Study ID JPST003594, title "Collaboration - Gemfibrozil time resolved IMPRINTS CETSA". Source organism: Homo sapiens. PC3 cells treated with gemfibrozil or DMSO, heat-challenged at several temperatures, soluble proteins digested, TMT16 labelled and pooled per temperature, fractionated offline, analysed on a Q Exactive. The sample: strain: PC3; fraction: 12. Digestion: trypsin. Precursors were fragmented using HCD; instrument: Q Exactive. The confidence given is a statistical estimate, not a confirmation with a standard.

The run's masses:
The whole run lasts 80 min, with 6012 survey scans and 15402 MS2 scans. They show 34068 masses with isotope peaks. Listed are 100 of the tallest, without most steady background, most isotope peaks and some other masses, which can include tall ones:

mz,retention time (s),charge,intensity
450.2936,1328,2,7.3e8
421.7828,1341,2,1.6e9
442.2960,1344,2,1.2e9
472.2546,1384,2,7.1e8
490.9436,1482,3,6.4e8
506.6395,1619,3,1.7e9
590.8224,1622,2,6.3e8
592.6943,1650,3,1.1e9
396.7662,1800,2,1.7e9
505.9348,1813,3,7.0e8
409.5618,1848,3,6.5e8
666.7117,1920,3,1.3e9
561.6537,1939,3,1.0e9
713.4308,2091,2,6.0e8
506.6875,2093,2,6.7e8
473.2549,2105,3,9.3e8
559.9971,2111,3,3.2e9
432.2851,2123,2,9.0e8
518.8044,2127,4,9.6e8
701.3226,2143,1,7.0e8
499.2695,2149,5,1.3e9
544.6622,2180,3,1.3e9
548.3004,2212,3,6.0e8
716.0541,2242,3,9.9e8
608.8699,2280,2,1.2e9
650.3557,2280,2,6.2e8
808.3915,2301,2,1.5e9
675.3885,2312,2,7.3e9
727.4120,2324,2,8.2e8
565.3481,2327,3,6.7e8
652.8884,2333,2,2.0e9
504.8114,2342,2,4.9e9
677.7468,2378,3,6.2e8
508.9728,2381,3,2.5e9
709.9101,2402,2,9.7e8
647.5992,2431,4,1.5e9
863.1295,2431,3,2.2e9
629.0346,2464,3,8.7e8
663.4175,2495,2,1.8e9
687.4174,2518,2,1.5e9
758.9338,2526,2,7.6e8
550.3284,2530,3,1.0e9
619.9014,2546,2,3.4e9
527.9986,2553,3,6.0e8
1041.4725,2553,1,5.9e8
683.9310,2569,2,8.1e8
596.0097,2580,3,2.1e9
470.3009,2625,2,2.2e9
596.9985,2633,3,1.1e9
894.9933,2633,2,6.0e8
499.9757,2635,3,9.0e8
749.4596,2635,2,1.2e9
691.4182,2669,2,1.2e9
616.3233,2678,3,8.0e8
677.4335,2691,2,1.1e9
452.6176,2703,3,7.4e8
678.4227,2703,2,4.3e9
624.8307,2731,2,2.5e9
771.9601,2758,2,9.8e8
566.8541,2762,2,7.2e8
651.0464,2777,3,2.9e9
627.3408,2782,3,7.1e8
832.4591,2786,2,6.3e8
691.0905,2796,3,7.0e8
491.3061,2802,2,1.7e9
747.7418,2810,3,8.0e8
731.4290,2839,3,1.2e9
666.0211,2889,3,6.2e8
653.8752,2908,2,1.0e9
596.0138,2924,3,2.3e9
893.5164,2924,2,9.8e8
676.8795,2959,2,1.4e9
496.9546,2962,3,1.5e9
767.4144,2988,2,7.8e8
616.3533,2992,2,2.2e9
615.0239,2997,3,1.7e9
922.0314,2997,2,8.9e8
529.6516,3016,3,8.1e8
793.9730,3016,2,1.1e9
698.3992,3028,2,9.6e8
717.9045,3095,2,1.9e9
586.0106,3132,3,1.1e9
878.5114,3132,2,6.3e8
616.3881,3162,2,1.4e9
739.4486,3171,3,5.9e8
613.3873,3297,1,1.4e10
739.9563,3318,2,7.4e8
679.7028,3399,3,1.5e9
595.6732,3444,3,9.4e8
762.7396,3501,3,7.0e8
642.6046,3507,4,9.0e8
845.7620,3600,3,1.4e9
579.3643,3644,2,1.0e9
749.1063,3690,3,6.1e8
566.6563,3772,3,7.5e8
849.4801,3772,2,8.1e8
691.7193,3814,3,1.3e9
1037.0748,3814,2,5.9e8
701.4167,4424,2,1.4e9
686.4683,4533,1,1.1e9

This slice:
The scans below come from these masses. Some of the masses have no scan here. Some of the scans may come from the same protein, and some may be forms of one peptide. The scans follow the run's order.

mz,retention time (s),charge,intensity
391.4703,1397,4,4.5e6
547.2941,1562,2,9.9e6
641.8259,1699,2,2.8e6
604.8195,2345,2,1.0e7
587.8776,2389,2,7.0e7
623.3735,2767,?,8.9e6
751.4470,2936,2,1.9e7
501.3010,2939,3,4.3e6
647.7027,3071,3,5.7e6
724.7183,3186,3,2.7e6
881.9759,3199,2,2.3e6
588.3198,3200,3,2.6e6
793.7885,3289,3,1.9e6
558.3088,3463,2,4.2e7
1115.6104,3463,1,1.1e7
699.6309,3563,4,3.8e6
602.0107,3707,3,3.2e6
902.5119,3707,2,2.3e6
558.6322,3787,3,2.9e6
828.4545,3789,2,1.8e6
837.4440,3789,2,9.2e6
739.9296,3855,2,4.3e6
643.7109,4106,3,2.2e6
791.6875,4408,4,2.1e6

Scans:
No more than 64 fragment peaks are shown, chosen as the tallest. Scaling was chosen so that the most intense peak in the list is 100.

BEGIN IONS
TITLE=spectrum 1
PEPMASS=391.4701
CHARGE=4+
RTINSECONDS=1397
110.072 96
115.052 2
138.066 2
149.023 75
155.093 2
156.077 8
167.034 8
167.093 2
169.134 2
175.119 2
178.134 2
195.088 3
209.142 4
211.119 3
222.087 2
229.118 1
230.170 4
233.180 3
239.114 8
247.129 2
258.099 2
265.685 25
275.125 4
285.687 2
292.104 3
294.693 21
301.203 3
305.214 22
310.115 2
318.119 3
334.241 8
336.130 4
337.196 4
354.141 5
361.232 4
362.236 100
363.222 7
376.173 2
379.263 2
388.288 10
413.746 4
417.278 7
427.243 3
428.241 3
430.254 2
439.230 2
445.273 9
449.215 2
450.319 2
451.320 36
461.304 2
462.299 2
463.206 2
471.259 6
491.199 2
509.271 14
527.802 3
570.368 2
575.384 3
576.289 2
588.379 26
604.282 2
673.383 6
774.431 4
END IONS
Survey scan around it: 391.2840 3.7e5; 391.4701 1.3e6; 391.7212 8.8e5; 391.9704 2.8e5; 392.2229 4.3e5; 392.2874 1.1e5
Interpreted peaks: y1 (451.320); y2 (588.379); y2++ (294.693); y3++ (363.222); y4++ (413.746); y5++ (471.259); y6++ (527.802); b1 (362.236); b2 (509.271); y2-H2O (570.368); b2-CH4SO (445.273); b4-CH4SO (673.383); b5-CH4SO (774.431); a1 (334.241); TH-CO internal (211.119); LD internal (229.118); TH internal (239.114); HH-CO internal (247.129); HH internal (275.125); DTH-H2O internal (336.130); DTH internal (354.141); THH internal (376.173); DTHH internal (491.199); immonium H (110.072); whole tag (305.214)
Candidates, best first:
  (+304.21)-GM(+15.99)LDTHHK(+304.21) | 99%
Protein: Eukaryotic translation initiation factor 5 (EIF5, P55010)

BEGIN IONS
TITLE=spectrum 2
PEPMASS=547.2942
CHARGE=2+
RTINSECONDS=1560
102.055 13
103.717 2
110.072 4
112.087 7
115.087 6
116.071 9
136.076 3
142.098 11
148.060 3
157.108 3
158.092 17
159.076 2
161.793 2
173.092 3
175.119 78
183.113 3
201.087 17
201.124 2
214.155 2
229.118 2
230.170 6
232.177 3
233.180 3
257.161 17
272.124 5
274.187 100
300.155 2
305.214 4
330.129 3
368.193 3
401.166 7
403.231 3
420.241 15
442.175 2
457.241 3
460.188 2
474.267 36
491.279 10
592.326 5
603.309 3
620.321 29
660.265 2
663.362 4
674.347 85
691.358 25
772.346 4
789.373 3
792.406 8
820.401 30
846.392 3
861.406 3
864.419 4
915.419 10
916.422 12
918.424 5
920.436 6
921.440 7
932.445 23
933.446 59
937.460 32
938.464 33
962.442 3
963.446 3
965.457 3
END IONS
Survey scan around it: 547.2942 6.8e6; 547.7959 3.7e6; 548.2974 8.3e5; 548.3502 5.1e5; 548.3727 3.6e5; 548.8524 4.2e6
Interpreted peaks: y1 (175.119); y2 (274.187); y3 (403.231); y4 (474.267); y5 (603.309); y6 (674.347); b1 (420.241); b2 (491.279); b3 (620.321); b4 (691.358); b5 (820.401); y1-H2O (157.108); y1-NH3 (158.092); y2-NH3 (257.161); y4-NH3 (457.241); a3 (592.326); a4 (663.362); a5 (792.406); AE-CO internal (173.092); AE internal (201.087); EV-CO internal (201.124); EV internal (229.118); AEA internal (272.124); AEV internal (300.155); EAE internal (330.129); AEAE internal (401.166); immonium E (102.055); immonium R-NH3 (112.087); whole tag (305.214)
Candidates, best first:
  (+304.21)-DAEAEVR | 60%
  (+304.21)-DAEEAVR | 15%
These differ by one swap of neighbours.

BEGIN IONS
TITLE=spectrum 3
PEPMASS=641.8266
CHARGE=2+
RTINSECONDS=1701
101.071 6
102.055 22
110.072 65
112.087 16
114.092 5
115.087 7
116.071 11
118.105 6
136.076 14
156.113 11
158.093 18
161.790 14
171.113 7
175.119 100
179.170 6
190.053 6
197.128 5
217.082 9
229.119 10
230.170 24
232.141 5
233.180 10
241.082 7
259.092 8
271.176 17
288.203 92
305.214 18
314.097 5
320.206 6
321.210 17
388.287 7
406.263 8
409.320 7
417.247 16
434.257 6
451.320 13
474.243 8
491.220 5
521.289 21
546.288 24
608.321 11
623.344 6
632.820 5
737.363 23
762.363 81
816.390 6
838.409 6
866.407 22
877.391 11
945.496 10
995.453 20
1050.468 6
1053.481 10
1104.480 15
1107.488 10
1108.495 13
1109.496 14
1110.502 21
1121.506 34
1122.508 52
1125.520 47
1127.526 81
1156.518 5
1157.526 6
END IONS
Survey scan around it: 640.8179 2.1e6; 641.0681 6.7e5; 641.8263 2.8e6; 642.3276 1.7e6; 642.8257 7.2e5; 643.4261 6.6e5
Interpreted peaks: y1 (175.119); y2 (288.203); y3 (417.247); y4 (546.288); y6 (762.363); y7 (877.391); b1 (406.263); b2 (521.289); b3 (608.321); b4 (737.363); b5 (866.407); b6 (995.453); y1-NH3 (158.093); y2-NH3 (271.176); a5 (838.409); precursor-H2O++ (632.820); immonium E (102.055); immonium R-NH3 (112.087); whole tag (305.214)
Candidates, best first:
  (+304.21)-TDSEEEIR | 99%
Protein: Calmodulin-1 (CALM1, P0DP23)

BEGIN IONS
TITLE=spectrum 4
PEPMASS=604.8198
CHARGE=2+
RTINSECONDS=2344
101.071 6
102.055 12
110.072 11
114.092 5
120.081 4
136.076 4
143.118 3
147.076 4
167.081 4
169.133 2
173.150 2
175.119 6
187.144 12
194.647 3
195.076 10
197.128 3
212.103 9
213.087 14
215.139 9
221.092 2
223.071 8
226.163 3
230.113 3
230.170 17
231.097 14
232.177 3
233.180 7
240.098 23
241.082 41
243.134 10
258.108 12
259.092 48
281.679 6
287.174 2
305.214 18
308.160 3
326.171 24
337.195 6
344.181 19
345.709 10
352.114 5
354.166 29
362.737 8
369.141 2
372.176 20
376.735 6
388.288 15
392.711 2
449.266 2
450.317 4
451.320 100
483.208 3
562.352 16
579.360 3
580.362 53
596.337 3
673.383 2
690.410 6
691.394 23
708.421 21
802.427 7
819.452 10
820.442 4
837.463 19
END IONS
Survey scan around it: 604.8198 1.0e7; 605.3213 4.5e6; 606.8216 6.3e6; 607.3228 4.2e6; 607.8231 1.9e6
Interpreted peaks: y1 (451.320); y2 (580.362); y3 (708.421); y4 (837.463); b2 (243.134); b3 (372.176); y2-H2O (562.352); y3-H2O (690.410); y3-NH3 (691.394); y4-H2O (819.452); y4-NH3 (820.442); b3-H2O (354.166); b4-H2O (483.208); a1 (102.055); a2 (215.139); a3 (344.181); EQ-CO internal (230.113); EE-CO internal (231.097); EQ-H2O internal (240.098); EE-H2O internal (241.082); EQ internal (258.108); EE internal (259.092); immonium Q (101.071); whole tag (305.214)
Candidates, best first:
  ELEEQEK(+304.21) | 50%
  EIEEQEK(+304.21) | 50%
Mass alone cannot separate the I and L versions.
Protein: Ubiquitin carboxyl-terminal hydrolase 47 (USP47, Q96K76) (or a close relative)

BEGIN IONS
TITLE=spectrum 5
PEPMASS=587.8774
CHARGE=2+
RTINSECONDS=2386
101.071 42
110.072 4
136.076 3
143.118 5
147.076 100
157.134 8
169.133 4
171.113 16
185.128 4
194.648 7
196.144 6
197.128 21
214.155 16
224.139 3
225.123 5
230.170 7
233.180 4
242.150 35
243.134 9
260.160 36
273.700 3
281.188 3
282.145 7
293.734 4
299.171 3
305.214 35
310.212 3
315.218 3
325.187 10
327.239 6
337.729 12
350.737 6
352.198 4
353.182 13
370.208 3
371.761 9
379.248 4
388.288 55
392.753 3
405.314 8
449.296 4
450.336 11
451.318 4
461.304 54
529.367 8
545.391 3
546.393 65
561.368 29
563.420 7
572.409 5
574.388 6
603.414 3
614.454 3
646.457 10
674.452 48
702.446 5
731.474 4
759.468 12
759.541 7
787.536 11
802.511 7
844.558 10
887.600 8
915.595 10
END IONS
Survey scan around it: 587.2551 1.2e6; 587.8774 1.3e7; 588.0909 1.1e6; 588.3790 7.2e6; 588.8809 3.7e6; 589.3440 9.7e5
Interpreted peaks: y1 (147.076); y2 (260.160); b2 (546.393); b3 (674.452); b4 (787.536); b5 (844.558); b6 (915.595); y2-H2O (242.150); y2-NH3 (243.134); y4-H2O (370.208); b2-NH3 (529.367); b6-H2O++ (449.296); a3 (646.457); a4 (759.541); a6 (887.600); QIG internal (299.171); K(+304.21)QIG internal (731.474); immonium Q (101.071); whole tag (305.214)
Candidates, best first:
  LK(+304.21)QIGALQ | 99%
Protein: Glutaredoxin-1 (GLRX, P35754)

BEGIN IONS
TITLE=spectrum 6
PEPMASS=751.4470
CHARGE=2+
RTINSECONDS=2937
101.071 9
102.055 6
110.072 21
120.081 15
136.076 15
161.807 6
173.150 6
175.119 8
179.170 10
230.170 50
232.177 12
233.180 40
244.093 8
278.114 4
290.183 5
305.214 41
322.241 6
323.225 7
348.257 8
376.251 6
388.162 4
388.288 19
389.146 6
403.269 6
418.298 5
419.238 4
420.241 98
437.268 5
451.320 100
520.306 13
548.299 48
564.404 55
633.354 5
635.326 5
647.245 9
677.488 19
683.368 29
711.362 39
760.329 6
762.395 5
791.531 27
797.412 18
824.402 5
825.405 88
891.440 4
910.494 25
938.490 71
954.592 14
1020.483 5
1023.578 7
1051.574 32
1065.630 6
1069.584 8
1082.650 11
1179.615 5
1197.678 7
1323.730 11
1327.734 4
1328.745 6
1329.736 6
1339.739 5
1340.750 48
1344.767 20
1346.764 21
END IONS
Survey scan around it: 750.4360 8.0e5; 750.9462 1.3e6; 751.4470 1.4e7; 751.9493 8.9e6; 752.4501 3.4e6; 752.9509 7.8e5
Interpreted peaks: y1 (451.320); y2 (564.404); y3 (677.488); y4 (791.531); y5 (954.592); y6 (1082.650); b1 (420.241); b2 (548.299); b3 (711.362); b4 (825.405); b5 (938.490); b6 (1051.574); y6-NH3 (1065.630); a2 (520.306); a3 (683.368); a4 (797.412); a5 (910.494); a6 (1023.578); YN internal (278.114); immonium Q (101.071); immonium Y (136.076); whole tag (305.214)
Candidates, best first:
  (+304.21)-DQYNLLK(+304.21) | 99%
Protein: General vesicular transport factor p115 (USO1, O60763)

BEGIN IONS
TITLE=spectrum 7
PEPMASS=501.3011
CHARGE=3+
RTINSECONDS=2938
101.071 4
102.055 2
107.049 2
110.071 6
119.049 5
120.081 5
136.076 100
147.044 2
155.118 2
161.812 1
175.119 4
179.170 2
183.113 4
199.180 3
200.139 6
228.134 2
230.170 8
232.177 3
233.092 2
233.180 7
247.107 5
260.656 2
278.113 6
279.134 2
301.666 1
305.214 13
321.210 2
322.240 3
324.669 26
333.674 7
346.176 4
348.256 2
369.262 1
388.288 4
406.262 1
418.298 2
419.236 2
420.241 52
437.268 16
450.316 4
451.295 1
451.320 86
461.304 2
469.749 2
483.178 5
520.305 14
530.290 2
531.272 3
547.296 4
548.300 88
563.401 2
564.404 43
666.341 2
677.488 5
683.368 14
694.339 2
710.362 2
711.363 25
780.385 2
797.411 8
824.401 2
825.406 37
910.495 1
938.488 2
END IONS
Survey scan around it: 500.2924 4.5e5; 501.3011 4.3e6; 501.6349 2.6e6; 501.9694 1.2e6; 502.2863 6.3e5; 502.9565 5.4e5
Same neutral mass as scan 6, in a different charge state and at about the same time. Recurring here: that scan's b1, b2, b3, b4, b5, y1, y2 and y3.
Interpreted peaks: y1 (451.320); y2 (564.404); y3 (677.488); b1 (420.241); b2 (548.300); b3 (711.363); b4 (825.406); b5 (938.488); b2-H2O (530.290); b2-NH3 (531.272); b3-NH3 (694.339); a2 (520.305); a3 (683.368); a4 (797.411); a5 (910.495); NL-CO internal (200.139); NL internal (228.134); YN internal (278.113); immonium Q (101.071); immonium Y (136.076); whole tag (305.214)
Candidates, best first:
  (+304.21)-DQYNLLK(+304.21) | 99%
Protein: General vesicular transport factor p115 (USO1, O60763)

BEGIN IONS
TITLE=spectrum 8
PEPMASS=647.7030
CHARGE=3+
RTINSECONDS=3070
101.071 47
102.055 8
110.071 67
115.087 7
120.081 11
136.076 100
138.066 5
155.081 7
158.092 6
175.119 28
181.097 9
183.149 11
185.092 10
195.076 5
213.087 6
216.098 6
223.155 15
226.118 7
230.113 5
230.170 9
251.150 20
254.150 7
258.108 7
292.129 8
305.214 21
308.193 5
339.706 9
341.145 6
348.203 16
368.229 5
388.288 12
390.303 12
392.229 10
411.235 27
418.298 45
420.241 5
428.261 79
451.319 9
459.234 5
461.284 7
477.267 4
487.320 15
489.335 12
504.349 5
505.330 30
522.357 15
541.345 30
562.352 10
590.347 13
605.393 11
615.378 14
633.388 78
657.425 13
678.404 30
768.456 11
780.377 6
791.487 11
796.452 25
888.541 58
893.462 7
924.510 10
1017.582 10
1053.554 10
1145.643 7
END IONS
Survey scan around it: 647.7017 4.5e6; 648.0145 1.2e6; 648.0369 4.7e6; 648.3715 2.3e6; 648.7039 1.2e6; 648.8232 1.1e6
Interpreted peaks: y1 (175.119); y4 (428.261); y5 (541.345); y6 (678.404); y6++ (339.706); y7 (791.487); y8 (888.541); y9 (1017.582); y10 (1145.643); b1 (418.298); b2 (505.330); b3 (633.388); b4 (796.452); b5 (924.510); b6 (1053.554); y1-NH3 (158.092); y4-NH3 (411.235); b2-H2O (487.320); b3-H2O (615.378); a1 (390.303); a3 (605.393); a4 (768.456); PG internal (155.081); SQ internal (216.098); LH-CO internal (223.155); QE-CO internal (230.113); LH internal (251.150); PGV internal (254.150); QE internal (258.108); QY internal (292.129); PLH internal (348.203); PLHL internal (461.284); immonium Q (101.071); immonium E (102.055); immonium H (110.071); immonium Y (136.076); whole tag (305.214)
Candidates, best first:
  (+304.21)-LSQYQEPLHLPGVR | 99%
Protein: Propionyl-CoA carboxylase alpha chain, mitochondrial (PCCA, P05165)

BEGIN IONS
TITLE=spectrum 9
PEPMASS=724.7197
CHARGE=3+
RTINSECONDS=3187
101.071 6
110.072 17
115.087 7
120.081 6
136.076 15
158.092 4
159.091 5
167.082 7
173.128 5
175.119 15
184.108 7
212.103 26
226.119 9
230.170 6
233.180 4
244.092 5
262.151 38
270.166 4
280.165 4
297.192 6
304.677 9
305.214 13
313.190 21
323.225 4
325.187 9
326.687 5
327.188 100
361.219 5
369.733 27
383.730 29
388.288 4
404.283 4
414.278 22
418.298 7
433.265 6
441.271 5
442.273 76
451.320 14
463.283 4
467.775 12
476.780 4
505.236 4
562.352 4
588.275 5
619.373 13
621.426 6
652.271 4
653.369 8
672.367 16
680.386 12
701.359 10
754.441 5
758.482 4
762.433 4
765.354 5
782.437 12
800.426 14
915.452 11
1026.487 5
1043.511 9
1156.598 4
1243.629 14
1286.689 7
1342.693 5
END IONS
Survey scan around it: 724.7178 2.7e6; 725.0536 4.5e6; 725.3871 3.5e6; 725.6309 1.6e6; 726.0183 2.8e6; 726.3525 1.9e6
Interpreted peaks: y1 (175.119); y2 (262.151); y4 (505.236); y5 (652.271); y6 (765.354); b1 (442.273); b2++ (270.166); b3 (653.369); b3++ (327.188); b4++ (383.730); b5++ (433.265); b6++ (476.780); y1-NH3 (158.092); y5-CH4SO (588.275); y6-CH4SO (701.359); y7-CH4SO (800.426); y8-CH4SO (915.452); y9-CH4SO (1043.511); y10-CH4SO (1156.598); y11-CH4SO (1243.629); y12-CH4SO (1342.693); b6-H2O++ (467.775); a1 (414.278); PN-CO internal (184.108); PN internal (212.103); QD internal (244.092); PNI internal (325.187); immonium Q (101.071); immonium H (110.072); whole tag (305.214)
Candidates, best first:
  (+304.21)-HPNIVSLQDVLM(+15.99)QDSR | 99%
Protein: Cyclin-dependent kinase 1 (CDK1, P06493)

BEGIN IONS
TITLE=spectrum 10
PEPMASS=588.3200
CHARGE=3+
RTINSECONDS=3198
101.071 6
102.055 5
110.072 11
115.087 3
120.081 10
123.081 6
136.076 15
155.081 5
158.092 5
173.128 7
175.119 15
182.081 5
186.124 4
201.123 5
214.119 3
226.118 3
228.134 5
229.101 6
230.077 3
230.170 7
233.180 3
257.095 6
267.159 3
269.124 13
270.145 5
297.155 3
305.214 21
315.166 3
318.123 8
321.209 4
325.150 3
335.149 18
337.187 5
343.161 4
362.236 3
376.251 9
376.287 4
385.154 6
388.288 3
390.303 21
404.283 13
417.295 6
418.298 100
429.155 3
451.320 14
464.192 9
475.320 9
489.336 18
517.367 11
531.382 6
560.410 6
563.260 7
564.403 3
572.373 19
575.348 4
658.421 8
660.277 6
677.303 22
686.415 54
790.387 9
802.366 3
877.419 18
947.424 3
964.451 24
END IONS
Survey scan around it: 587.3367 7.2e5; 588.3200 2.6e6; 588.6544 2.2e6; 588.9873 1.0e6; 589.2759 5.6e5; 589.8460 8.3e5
Interpreted peaks: y1 (175.119); y2 (335.149); y3 (464.192); y4 (563.260); y5 (677.303); y6 (790.387); y7 (877.419); y8 (964.451); b1 (418.298); b3 (572.373); b4 (686.415); y1-NH3 (158.092); y2-NH3 (318.123); y5-NH3 (660.277); y8-NH3 (947.424); a1 (390.303); a4 (658.421); PG internal (155.081); IS-CO internal (173.128); NV-CO internal (186.124); IS internal (201.123); NV internal (214.119); NI internal (228.134); PGN internal (269.124); NIS-H2O internal (297.155); NIS internal (315.166); NVE-H2O internal (325.150); NVE internal (343.161); immonium E (102.055); whole tag (305.214)
Candidates, best first:
  (+304.21)-LPGNISSLNVEC(+57.02)R | 99%
Protein: Poly(ADP-ribose) glycohydrolase (PARG, Q86W56)

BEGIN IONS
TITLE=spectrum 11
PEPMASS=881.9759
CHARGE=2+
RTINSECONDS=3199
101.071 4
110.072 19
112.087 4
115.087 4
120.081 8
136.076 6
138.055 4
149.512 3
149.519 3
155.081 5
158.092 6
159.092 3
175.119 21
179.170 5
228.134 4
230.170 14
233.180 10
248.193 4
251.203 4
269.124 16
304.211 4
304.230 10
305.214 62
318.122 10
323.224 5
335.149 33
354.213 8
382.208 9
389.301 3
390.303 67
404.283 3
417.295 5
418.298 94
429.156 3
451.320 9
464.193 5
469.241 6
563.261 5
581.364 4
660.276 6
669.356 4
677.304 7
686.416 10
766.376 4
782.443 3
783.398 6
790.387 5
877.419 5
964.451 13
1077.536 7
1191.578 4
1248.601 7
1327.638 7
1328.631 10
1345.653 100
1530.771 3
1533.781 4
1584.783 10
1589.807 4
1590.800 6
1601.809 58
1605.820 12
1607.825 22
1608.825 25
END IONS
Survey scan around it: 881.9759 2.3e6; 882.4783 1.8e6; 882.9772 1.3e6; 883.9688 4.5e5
The same neutral mass as scan 10, in a different charge state and at about the same time. Shared peaks include scan 10's y1, y2, y3, y4, y5, y6, y7 and y8.
Interpreted peaks: y1 (175.119); y2 (335.149); y3 (464.193); y4 (563.261); y5 (677.304); y6 (790.387); y7 (877.419); y8 (964.451); y9 (1077.536); y10 (1191.578); y11 (1248.601); y12 (1345.653); b1 (418.298); b4 (686.416); y1-NH3 (158.092); y2-NH3 (318.122); y5-NH3 (660.276); y12-H2O (1327.638); y12-NH3 (1328.631); a1 (390.303); PG internal (155.081); NI internal (228.134); PGN internal (269.124); PGNI internal (382.208); PGNIS internal (469.241); immonium R-NH3 (112.087); whole tag (305.214)
Candidates, best first:
  (+304.21)-LPGNISSLNVEC(+57.02)R | 99%
Protein: Poly(ADP-ribose) glycohydrolase (PARG, Q86W56)

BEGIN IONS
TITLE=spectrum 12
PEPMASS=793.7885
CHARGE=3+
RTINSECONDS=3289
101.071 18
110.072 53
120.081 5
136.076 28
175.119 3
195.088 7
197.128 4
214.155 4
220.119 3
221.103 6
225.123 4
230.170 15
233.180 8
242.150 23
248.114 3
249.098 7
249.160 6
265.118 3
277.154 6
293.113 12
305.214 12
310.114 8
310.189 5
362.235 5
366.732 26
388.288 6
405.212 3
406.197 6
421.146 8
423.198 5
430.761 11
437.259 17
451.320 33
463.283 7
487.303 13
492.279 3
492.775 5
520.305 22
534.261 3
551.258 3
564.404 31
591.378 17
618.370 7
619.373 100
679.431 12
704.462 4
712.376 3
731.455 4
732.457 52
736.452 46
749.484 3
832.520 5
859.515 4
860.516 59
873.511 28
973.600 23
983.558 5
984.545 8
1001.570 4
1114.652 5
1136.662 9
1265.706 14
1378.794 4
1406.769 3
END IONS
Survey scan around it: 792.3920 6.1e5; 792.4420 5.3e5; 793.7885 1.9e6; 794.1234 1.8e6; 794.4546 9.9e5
Interpreted peaks: y1 (451.320); y2 (564.404); y3 (679.431); y4 (736.452); y5 (873.511); y5++ (437.259); y6 (1001.570); y7 (1114.652); y9 (1406.769); b1 (362.235); b2 (463.283); b3 (520.305); b4 (619.373); b5 (732.457); b6 (860.516); b7 (973.600); b8 (1136.662); b9 (1265.706); b10 (1378.794); y6-H2O (983.558); y6-NH3 (984.545); y6-H2O++ (492.279); y6-NH3++ (492.775); a4 (591.378); a5 (704.462); a6 (832.520); HG internal (195.088); IQ-CO internal (214.155); IQ internal (242.150); LY-CO internal (249.160); YE-CO internal (265.118); LY internal (277.154); YE internal (293.113); HGD internal (310.114); QLY internal (405.212); LYE internal (406.197); HGDL internal (423.198); immonium Q (101.071); immonium H (110.072); immonium Y (136.076); whole tag (305.214)
Candidates, best first:
  (+304.21)-GTGVIQLYEIQHGDLK(+304.21) | 99%
Protein: Dynein axonemal assembly factor 10 (DNAAF10, Q96MX6)

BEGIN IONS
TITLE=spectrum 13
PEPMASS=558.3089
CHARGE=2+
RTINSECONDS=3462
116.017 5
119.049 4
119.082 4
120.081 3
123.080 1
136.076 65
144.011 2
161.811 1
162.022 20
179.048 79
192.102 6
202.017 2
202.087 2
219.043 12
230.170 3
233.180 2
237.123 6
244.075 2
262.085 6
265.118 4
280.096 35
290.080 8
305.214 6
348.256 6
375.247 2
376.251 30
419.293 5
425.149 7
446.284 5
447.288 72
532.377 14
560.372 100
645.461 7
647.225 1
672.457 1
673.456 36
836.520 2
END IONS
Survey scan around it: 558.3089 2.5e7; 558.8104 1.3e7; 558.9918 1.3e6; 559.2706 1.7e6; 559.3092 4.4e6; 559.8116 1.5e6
Interpreted peaks: y1 (179.048); y2 (280.096); b1 (376.251); b2 (447.288); b3 (560.372); b4 (673.456); b5 (836.520); y2-H2O (262.085); y3-H2O (425.149); a1 (348.256); a2 (419.293); a3 (532.377); a4 (645.461); YT-CO internal (237.123); YT internal (265.118); immonium Y (136.076); whole tag (305.214)
Candidates, best first:
  (+304.21)-AALIYTC(+57.02) | 99%
Protein: Zinc finger protein 706 (ZNF706, Q9Y5V0)

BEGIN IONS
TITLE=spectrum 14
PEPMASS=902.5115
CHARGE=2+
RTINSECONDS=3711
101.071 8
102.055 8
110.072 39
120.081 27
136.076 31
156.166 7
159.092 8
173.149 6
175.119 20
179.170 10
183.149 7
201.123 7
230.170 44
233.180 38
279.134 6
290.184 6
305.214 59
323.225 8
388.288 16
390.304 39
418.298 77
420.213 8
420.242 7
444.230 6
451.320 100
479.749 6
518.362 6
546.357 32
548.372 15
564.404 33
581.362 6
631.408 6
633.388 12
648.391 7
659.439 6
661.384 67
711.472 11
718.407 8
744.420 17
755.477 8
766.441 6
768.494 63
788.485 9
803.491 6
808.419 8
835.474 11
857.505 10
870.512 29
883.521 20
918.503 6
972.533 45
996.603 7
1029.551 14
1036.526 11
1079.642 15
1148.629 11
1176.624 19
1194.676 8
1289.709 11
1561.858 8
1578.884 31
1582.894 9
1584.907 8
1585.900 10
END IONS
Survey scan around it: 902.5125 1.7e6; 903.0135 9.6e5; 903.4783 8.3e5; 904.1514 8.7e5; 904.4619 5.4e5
Interpreted peaks: y1 (451.320); y2 (564.404); y3 (711.472); y4 (768.494); y5 (883.521); y6 (996.603); b1 (418.298); b2 (546.357); b3 (661.384); b4 (808.419); b6 (1036.526); y7-CH4SO (1079.642); y8-CH4SO (1194.676); b4-CH4SO (744.420); b5-CH4SO (857.505); b6-CH4SO (972.533); b7-CH4SO (1029.551); b8-CH4SO (1176.624); b9-CH4SO (1289.709); a1 (390.304); a2 (518.362); a3 (633.388); precursor-CH4SO++ (870.512); immonium Q (101.071); immonium F (120.081); whole tag (305.214)
Candidates, best first:
  (+304.21)-LQDM(+15.99)LDGFIK(+304.21) | 99%
Protein: Eukaryotic translation initiation factor 5 (EIF5, P55010)

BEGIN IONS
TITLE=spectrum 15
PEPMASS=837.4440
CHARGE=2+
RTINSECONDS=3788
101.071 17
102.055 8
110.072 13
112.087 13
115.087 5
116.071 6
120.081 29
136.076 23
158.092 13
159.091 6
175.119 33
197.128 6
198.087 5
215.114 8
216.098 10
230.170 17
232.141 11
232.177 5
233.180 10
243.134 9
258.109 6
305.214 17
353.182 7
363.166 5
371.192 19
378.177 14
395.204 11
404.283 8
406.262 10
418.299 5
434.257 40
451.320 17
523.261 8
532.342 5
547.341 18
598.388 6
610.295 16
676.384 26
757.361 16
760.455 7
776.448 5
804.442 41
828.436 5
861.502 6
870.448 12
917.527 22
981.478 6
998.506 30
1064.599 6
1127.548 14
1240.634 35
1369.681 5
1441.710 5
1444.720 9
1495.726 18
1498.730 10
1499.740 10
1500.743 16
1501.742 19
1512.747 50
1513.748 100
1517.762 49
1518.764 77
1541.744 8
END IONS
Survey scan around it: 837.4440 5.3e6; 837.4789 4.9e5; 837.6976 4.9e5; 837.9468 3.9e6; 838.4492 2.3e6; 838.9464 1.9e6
Interpreted peaks: y1 (175.119); y2 (232.141); y3 (395.204); y4 (523.261); y5 (610.295); y6 (757.361); y7 (870.448); y8 (998.506); y9 (1127.548); y10 (1240.634); b1 (434.257); b2 (547.341); b3 (676.384); b4 (804.442); b5 (917.527); b6 (1064.599); y1-NH3 (158.092); y2-NH3 (215.114); y3-NH3 (378.177); y8-NH3 (981.478); a1 (406.262); a4 (776.448); precursor-H2O++ (828.436); SQ-H2O internal (198.087); SQ internal (216.098); LE internal (243.134); EQ internal (258.109); LEQ-H2O internal (353.182); FSQ internal (363.166); LEQ internal (371.192); immonium Q (101.071); immonium E (102.055); immonium R-NH3 (112.087); immonium F (120.081); immonium Y (136.076); whole tag (305.214)
Candidates, best first:
  (+304.21)-ELEQLFSQYGR | 99%
Protein: ELAV-like protein 2 (ELAVL2, Q12926) (or a close relative)

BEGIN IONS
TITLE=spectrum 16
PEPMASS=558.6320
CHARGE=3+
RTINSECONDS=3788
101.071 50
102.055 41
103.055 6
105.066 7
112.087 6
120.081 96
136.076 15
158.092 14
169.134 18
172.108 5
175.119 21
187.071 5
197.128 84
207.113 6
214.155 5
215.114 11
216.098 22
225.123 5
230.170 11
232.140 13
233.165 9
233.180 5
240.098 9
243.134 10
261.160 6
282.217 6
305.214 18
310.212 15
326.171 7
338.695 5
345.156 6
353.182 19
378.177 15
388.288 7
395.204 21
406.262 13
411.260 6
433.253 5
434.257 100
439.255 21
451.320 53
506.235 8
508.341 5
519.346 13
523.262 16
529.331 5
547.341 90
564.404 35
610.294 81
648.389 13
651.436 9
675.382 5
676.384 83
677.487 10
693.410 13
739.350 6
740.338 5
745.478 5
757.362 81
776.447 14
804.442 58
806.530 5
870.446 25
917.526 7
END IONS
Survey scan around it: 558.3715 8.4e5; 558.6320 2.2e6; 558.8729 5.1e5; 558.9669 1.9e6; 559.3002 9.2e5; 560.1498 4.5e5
Same neutral mass as scan 15, in a different charge state and at about the same time. Shared peaks include that scan's b5, y1, y2, y3, y4, y5, y6 and y7.
Interpreted peaks: y1 (175.119); y2 (232.140); y3 (395.204); y4 (523.262); y5 (610.294); y6 (757.362); y7 (870.446); b1 (434.257); b2 (547.341); b3 (676.384); b4 (804.442); b5 (917.526); y1-NH3 (158.092); y2-NH3 (215.114); y3-NH3 (378.177); y4-NH3 (506.235); y6-H2O (739.350); y6-NH3 (740.338); b2-H2O (529.331); a1 (406.262); a2 (519.346); a3 (648.389); a4 (776.447); SQ internal (216.098); LE-H2O internal (225.123); LF-CO internal (233.165); LE internal (243.134); LF internal (261.160); immonium Q (101.071); immonium E (102.055); immonium R-NH3 (112.087); immonium F (120.081); immonium Y (136.076); whole tag (305.214)
Candidates, best first:
  (+304.21)-ELEQLFSQYGR | 99%
Protein: ELAV-like protein 2 (ELAVL2, Q12926) (or a close relative)

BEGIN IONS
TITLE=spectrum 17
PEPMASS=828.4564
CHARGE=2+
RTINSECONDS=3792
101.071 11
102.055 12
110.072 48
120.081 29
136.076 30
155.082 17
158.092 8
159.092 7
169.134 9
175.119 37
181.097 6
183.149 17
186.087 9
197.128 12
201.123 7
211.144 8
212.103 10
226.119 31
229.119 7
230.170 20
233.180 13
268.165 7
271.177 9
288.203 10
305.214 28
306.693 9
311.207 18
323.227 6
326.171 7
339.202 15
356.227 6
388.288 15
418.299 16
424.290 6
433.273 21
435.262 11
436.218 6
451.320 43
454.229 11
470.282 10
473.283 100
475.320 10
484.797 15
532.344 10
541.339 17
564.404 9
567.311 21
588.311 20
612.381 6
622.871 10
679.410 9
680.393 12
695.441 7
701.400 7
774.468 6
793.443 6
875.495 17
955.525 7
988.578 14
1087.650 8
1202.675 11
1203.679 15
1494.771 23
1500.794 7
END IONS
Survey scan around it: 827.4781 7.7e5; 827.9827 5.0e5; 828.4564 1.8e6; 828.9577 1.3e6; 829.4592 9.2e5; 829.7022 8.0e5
Interpreted peaks: y1 (175.119); y2 (288.203); y4 (473.283); y5 (588.311); y6 (701.400); b1 (433.273); b2 (532.344); b3 (679.410); b5 (955.525); y1-NH3 (158.092); y2-NH3 (271.177); immonium Q (101.071); immonium E (102.055); immonium F (120.081); whole tag (305.214)
Candidates, best first:
  (+304.21)-QVFFELN(+0.98)GQLR | 99%
Protein: Pyruvate carboxylase, mitochondrial (PC, P11498)

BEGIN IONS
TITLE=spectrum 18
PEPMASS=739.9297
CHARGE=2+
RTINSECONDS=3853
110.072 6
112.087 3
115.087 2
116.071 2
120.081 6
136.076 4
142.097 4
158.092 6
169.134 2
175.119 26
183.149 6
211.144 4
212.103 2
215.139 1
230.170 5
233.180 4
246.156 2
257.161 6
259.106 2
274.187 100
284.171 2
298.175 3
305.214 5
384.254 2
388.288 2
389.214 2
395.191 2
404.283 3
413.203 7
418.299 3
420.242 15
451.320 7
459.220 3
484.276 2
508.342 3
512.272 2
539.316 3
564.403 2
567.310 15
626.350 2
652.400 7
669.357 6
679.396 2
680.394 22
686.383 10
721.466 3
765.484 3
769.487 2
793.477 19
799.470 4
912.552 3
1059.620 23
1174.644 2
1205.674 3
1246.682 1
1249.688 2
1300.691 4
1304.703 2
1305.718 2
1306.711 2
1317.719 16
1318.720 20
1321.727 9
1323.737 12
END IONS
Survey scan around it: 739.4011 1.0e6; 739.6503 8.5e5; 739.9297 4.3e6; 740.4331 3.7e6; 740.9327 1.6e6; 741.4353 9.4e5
Interpreted peaks: y1 (175.119); y2 (274.187); y3 (389.214); y6 (686.383); y7 (799.470); y8 (912.552); y9 (1059.620); b1 (420.242); b2 (567.310); b3 (680.394); b4 (793.477); b8 (1205.674); y1-NH3 (158.092); y2-NH3 (257.161); y4-NH3 (459.220); y6-NH3 (669.357); a2 (539.316); a3 (652.400); a4 (765.484); LP-CO internal (183.149); LP internal (211.144); PIS internal (298.175); PISD internal (413.203); PISDV internal (512.272); immonium R-NH3 (112.087); immonium F (120.081); whole tag (305.214)
Candidates, best first:
  (+304.21)-DFILPISDVR | 99%
Protein: Monofunctional C1-tetrahydrofolate synthase, mitochondrial (MTHFD1L, Q6UB35)

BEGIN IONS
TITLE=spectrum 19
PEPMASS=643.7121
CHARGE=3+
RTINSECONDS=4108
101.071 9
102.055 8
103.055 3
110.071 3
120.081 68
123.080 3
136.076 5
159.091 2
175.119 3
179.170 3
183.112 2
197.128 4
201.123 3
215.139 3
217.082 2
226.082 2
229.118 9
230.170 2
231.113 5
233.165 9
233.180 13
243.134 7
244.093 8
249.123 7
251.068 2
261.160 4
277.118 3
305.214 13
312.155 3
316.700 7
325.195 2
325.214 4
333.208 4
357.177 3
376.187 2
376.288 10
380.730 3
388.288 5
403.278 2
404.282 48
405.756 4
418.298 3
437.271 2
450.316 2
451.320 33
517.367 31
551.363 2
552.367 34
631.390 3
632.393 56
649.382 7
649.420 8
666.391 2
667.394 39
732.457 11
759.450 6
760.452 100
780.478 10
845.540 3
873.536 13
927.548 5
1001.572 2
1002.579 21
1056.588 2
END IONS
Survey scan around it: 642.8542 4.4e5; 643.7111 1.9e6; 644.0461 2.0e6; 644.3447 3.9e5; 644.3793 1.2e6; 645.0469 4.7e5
Interpreted peaks: y1 (451.320); y2 (552.367); y3 (667.394); y4 (780.478); y5 (927.548); y6 (1056.588); b1 (404.282); b2 (517.367); b3 (632.393); b4 (760.452); b5 (873.536); b6 (1002.579); y3-H2O (649.382); y3-H2O++ (325.195); a1 (376.288); a4 (732.457); a5 (845.540); LD-CO internal (201.123); IE-CO internal (215.139); DT internal (217.082); LD internal (229.118); FL-CO internal (233.165); IE internal (243.134); DQ internal (244.093); EF-CO internal (249.123); FL internal (261.160); EF internal (277.118); LDQ internal (357.177); FLD internal (376.187); immonium Q (101.071); immonium E (102.055); immonium F (120.081); whole tag (305.214)
Candidates, best first:
  (+304.21)-VLDQIEFLDTK(+304.21) | 99%
Protein: Antiviral innate immune response effector IFIT1 (IFIT1, P09914)

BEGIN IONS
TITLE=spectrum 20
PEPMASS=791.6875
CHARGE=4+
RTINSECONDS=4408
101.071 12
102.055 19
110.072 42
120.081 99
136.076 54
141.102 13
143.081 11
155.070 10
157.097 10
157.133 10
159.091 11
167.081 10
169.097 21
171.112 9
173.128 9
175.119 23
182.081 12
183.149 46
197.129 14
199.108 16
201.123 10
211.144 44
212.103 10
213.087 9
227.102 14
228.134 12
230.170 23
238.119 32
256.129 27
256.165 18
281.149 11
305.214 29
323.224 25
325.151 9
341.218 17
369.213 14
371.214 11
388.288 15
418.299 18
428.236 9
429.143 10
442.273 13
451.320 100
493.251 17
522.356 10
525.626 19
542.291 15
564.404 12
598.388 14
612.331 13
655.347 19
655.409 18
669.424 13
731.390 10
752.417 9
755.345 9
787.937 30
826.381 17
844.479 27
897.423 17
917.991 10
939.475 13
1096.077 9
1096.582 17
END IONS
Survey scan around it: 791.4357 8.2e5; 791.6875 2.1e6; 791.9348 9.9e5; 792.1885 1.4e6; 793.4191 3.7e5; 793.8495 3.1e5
Interpreted peaks: no assignments
Candidates, best first: unidentified

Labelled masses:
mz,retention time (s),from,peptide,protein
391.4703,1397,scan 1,(+304.21)-GM(+15.99)LDTHHK(+304.21),EIF5
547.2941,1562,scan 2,(+304.21)-DAEAEVR (uncertain),-
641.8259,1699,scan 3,(+304.21)-TDSEEEIR,CALM1
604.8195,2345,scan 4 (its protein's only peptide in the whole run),ELEEQEK(+304.21) (I or L uncertain),USP47 (or a close relative) (rests on one peptide)
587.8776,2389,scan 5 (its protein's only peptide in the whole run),LK(+304.21)QIGALQ,GLRX (rests on one peptide)
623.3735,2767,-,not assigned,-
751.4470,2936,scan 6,(+304.21)-DQYNLLK(+304.21),USO1
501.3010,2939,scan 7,(+304.21)-DQYNLLK(+304.21),USO1
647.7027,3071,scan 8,(+304.21)-LSQYQEPLHLPGVR,PCCA
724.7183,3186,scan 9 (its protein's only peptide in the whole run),(+304.21)-HPNIVSLQDVLM(+15.99)QDSR,CDK1 (rests on one peptide)
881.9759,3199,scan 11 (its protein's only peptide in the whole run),(+304.21)-LPGNISSLNVEC(+57.02)R,PARG (rests on one peptide)
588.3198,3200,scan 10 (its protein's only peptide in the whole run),(+304.21)-LPGNISSLNVEC(+57.02)R,PARG (rests on one peptide)
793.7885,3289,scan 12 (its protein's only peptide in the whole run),(+304.21)-GTGVIQLYEIQHGDLK(+304.21),DNAAF10 (rests on one peptide)
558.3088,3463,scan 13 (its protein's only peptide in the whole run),(+304.21)-AALIYTC(+57.02),ZNF706 (rests on one peptide)
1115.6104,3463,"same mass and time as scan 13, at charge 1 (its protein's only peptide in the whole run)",(+304.21)-AALIYTC(+57.02),ZNF706 (rests on one peptide)
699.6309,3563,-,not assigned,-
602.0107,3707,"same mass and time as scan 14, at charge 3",(+304.21)-LQDM(+15.99)LDGFIK(+304.21),EIF5
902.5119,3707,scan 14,(+304.21)-LQDM(+15.99)LDGFIK(+304.21),EIF5
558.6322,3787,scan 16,(+304.21)-ELEQLFSQYGR,ELAVL2 (or a close relative)
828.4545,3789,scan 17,(+304.21)-QVFFELN(+0.98)GQLR,PC
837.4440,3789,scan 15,(+304.21)-ELEQLFSQYGR,ELAVL2 (or a close relative)
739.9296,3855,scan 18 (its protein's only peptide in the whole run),(+304.21)-DFILPISDVR,MTHFD1L (rests on one peptide)
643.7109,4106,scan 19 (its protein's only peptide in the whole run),(+304.21)-VLDQIEFLDTK(+304.21),IFIT1 (rests on one peptide)
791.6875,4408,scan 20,not assigned,-

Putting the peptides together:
- Scans 1 and 14: 2 peptides of Eukaryotic translation initiation factor 5 (EIF5, P55010). These scans cover residues 85-94 and 129-136 of its 431 residues.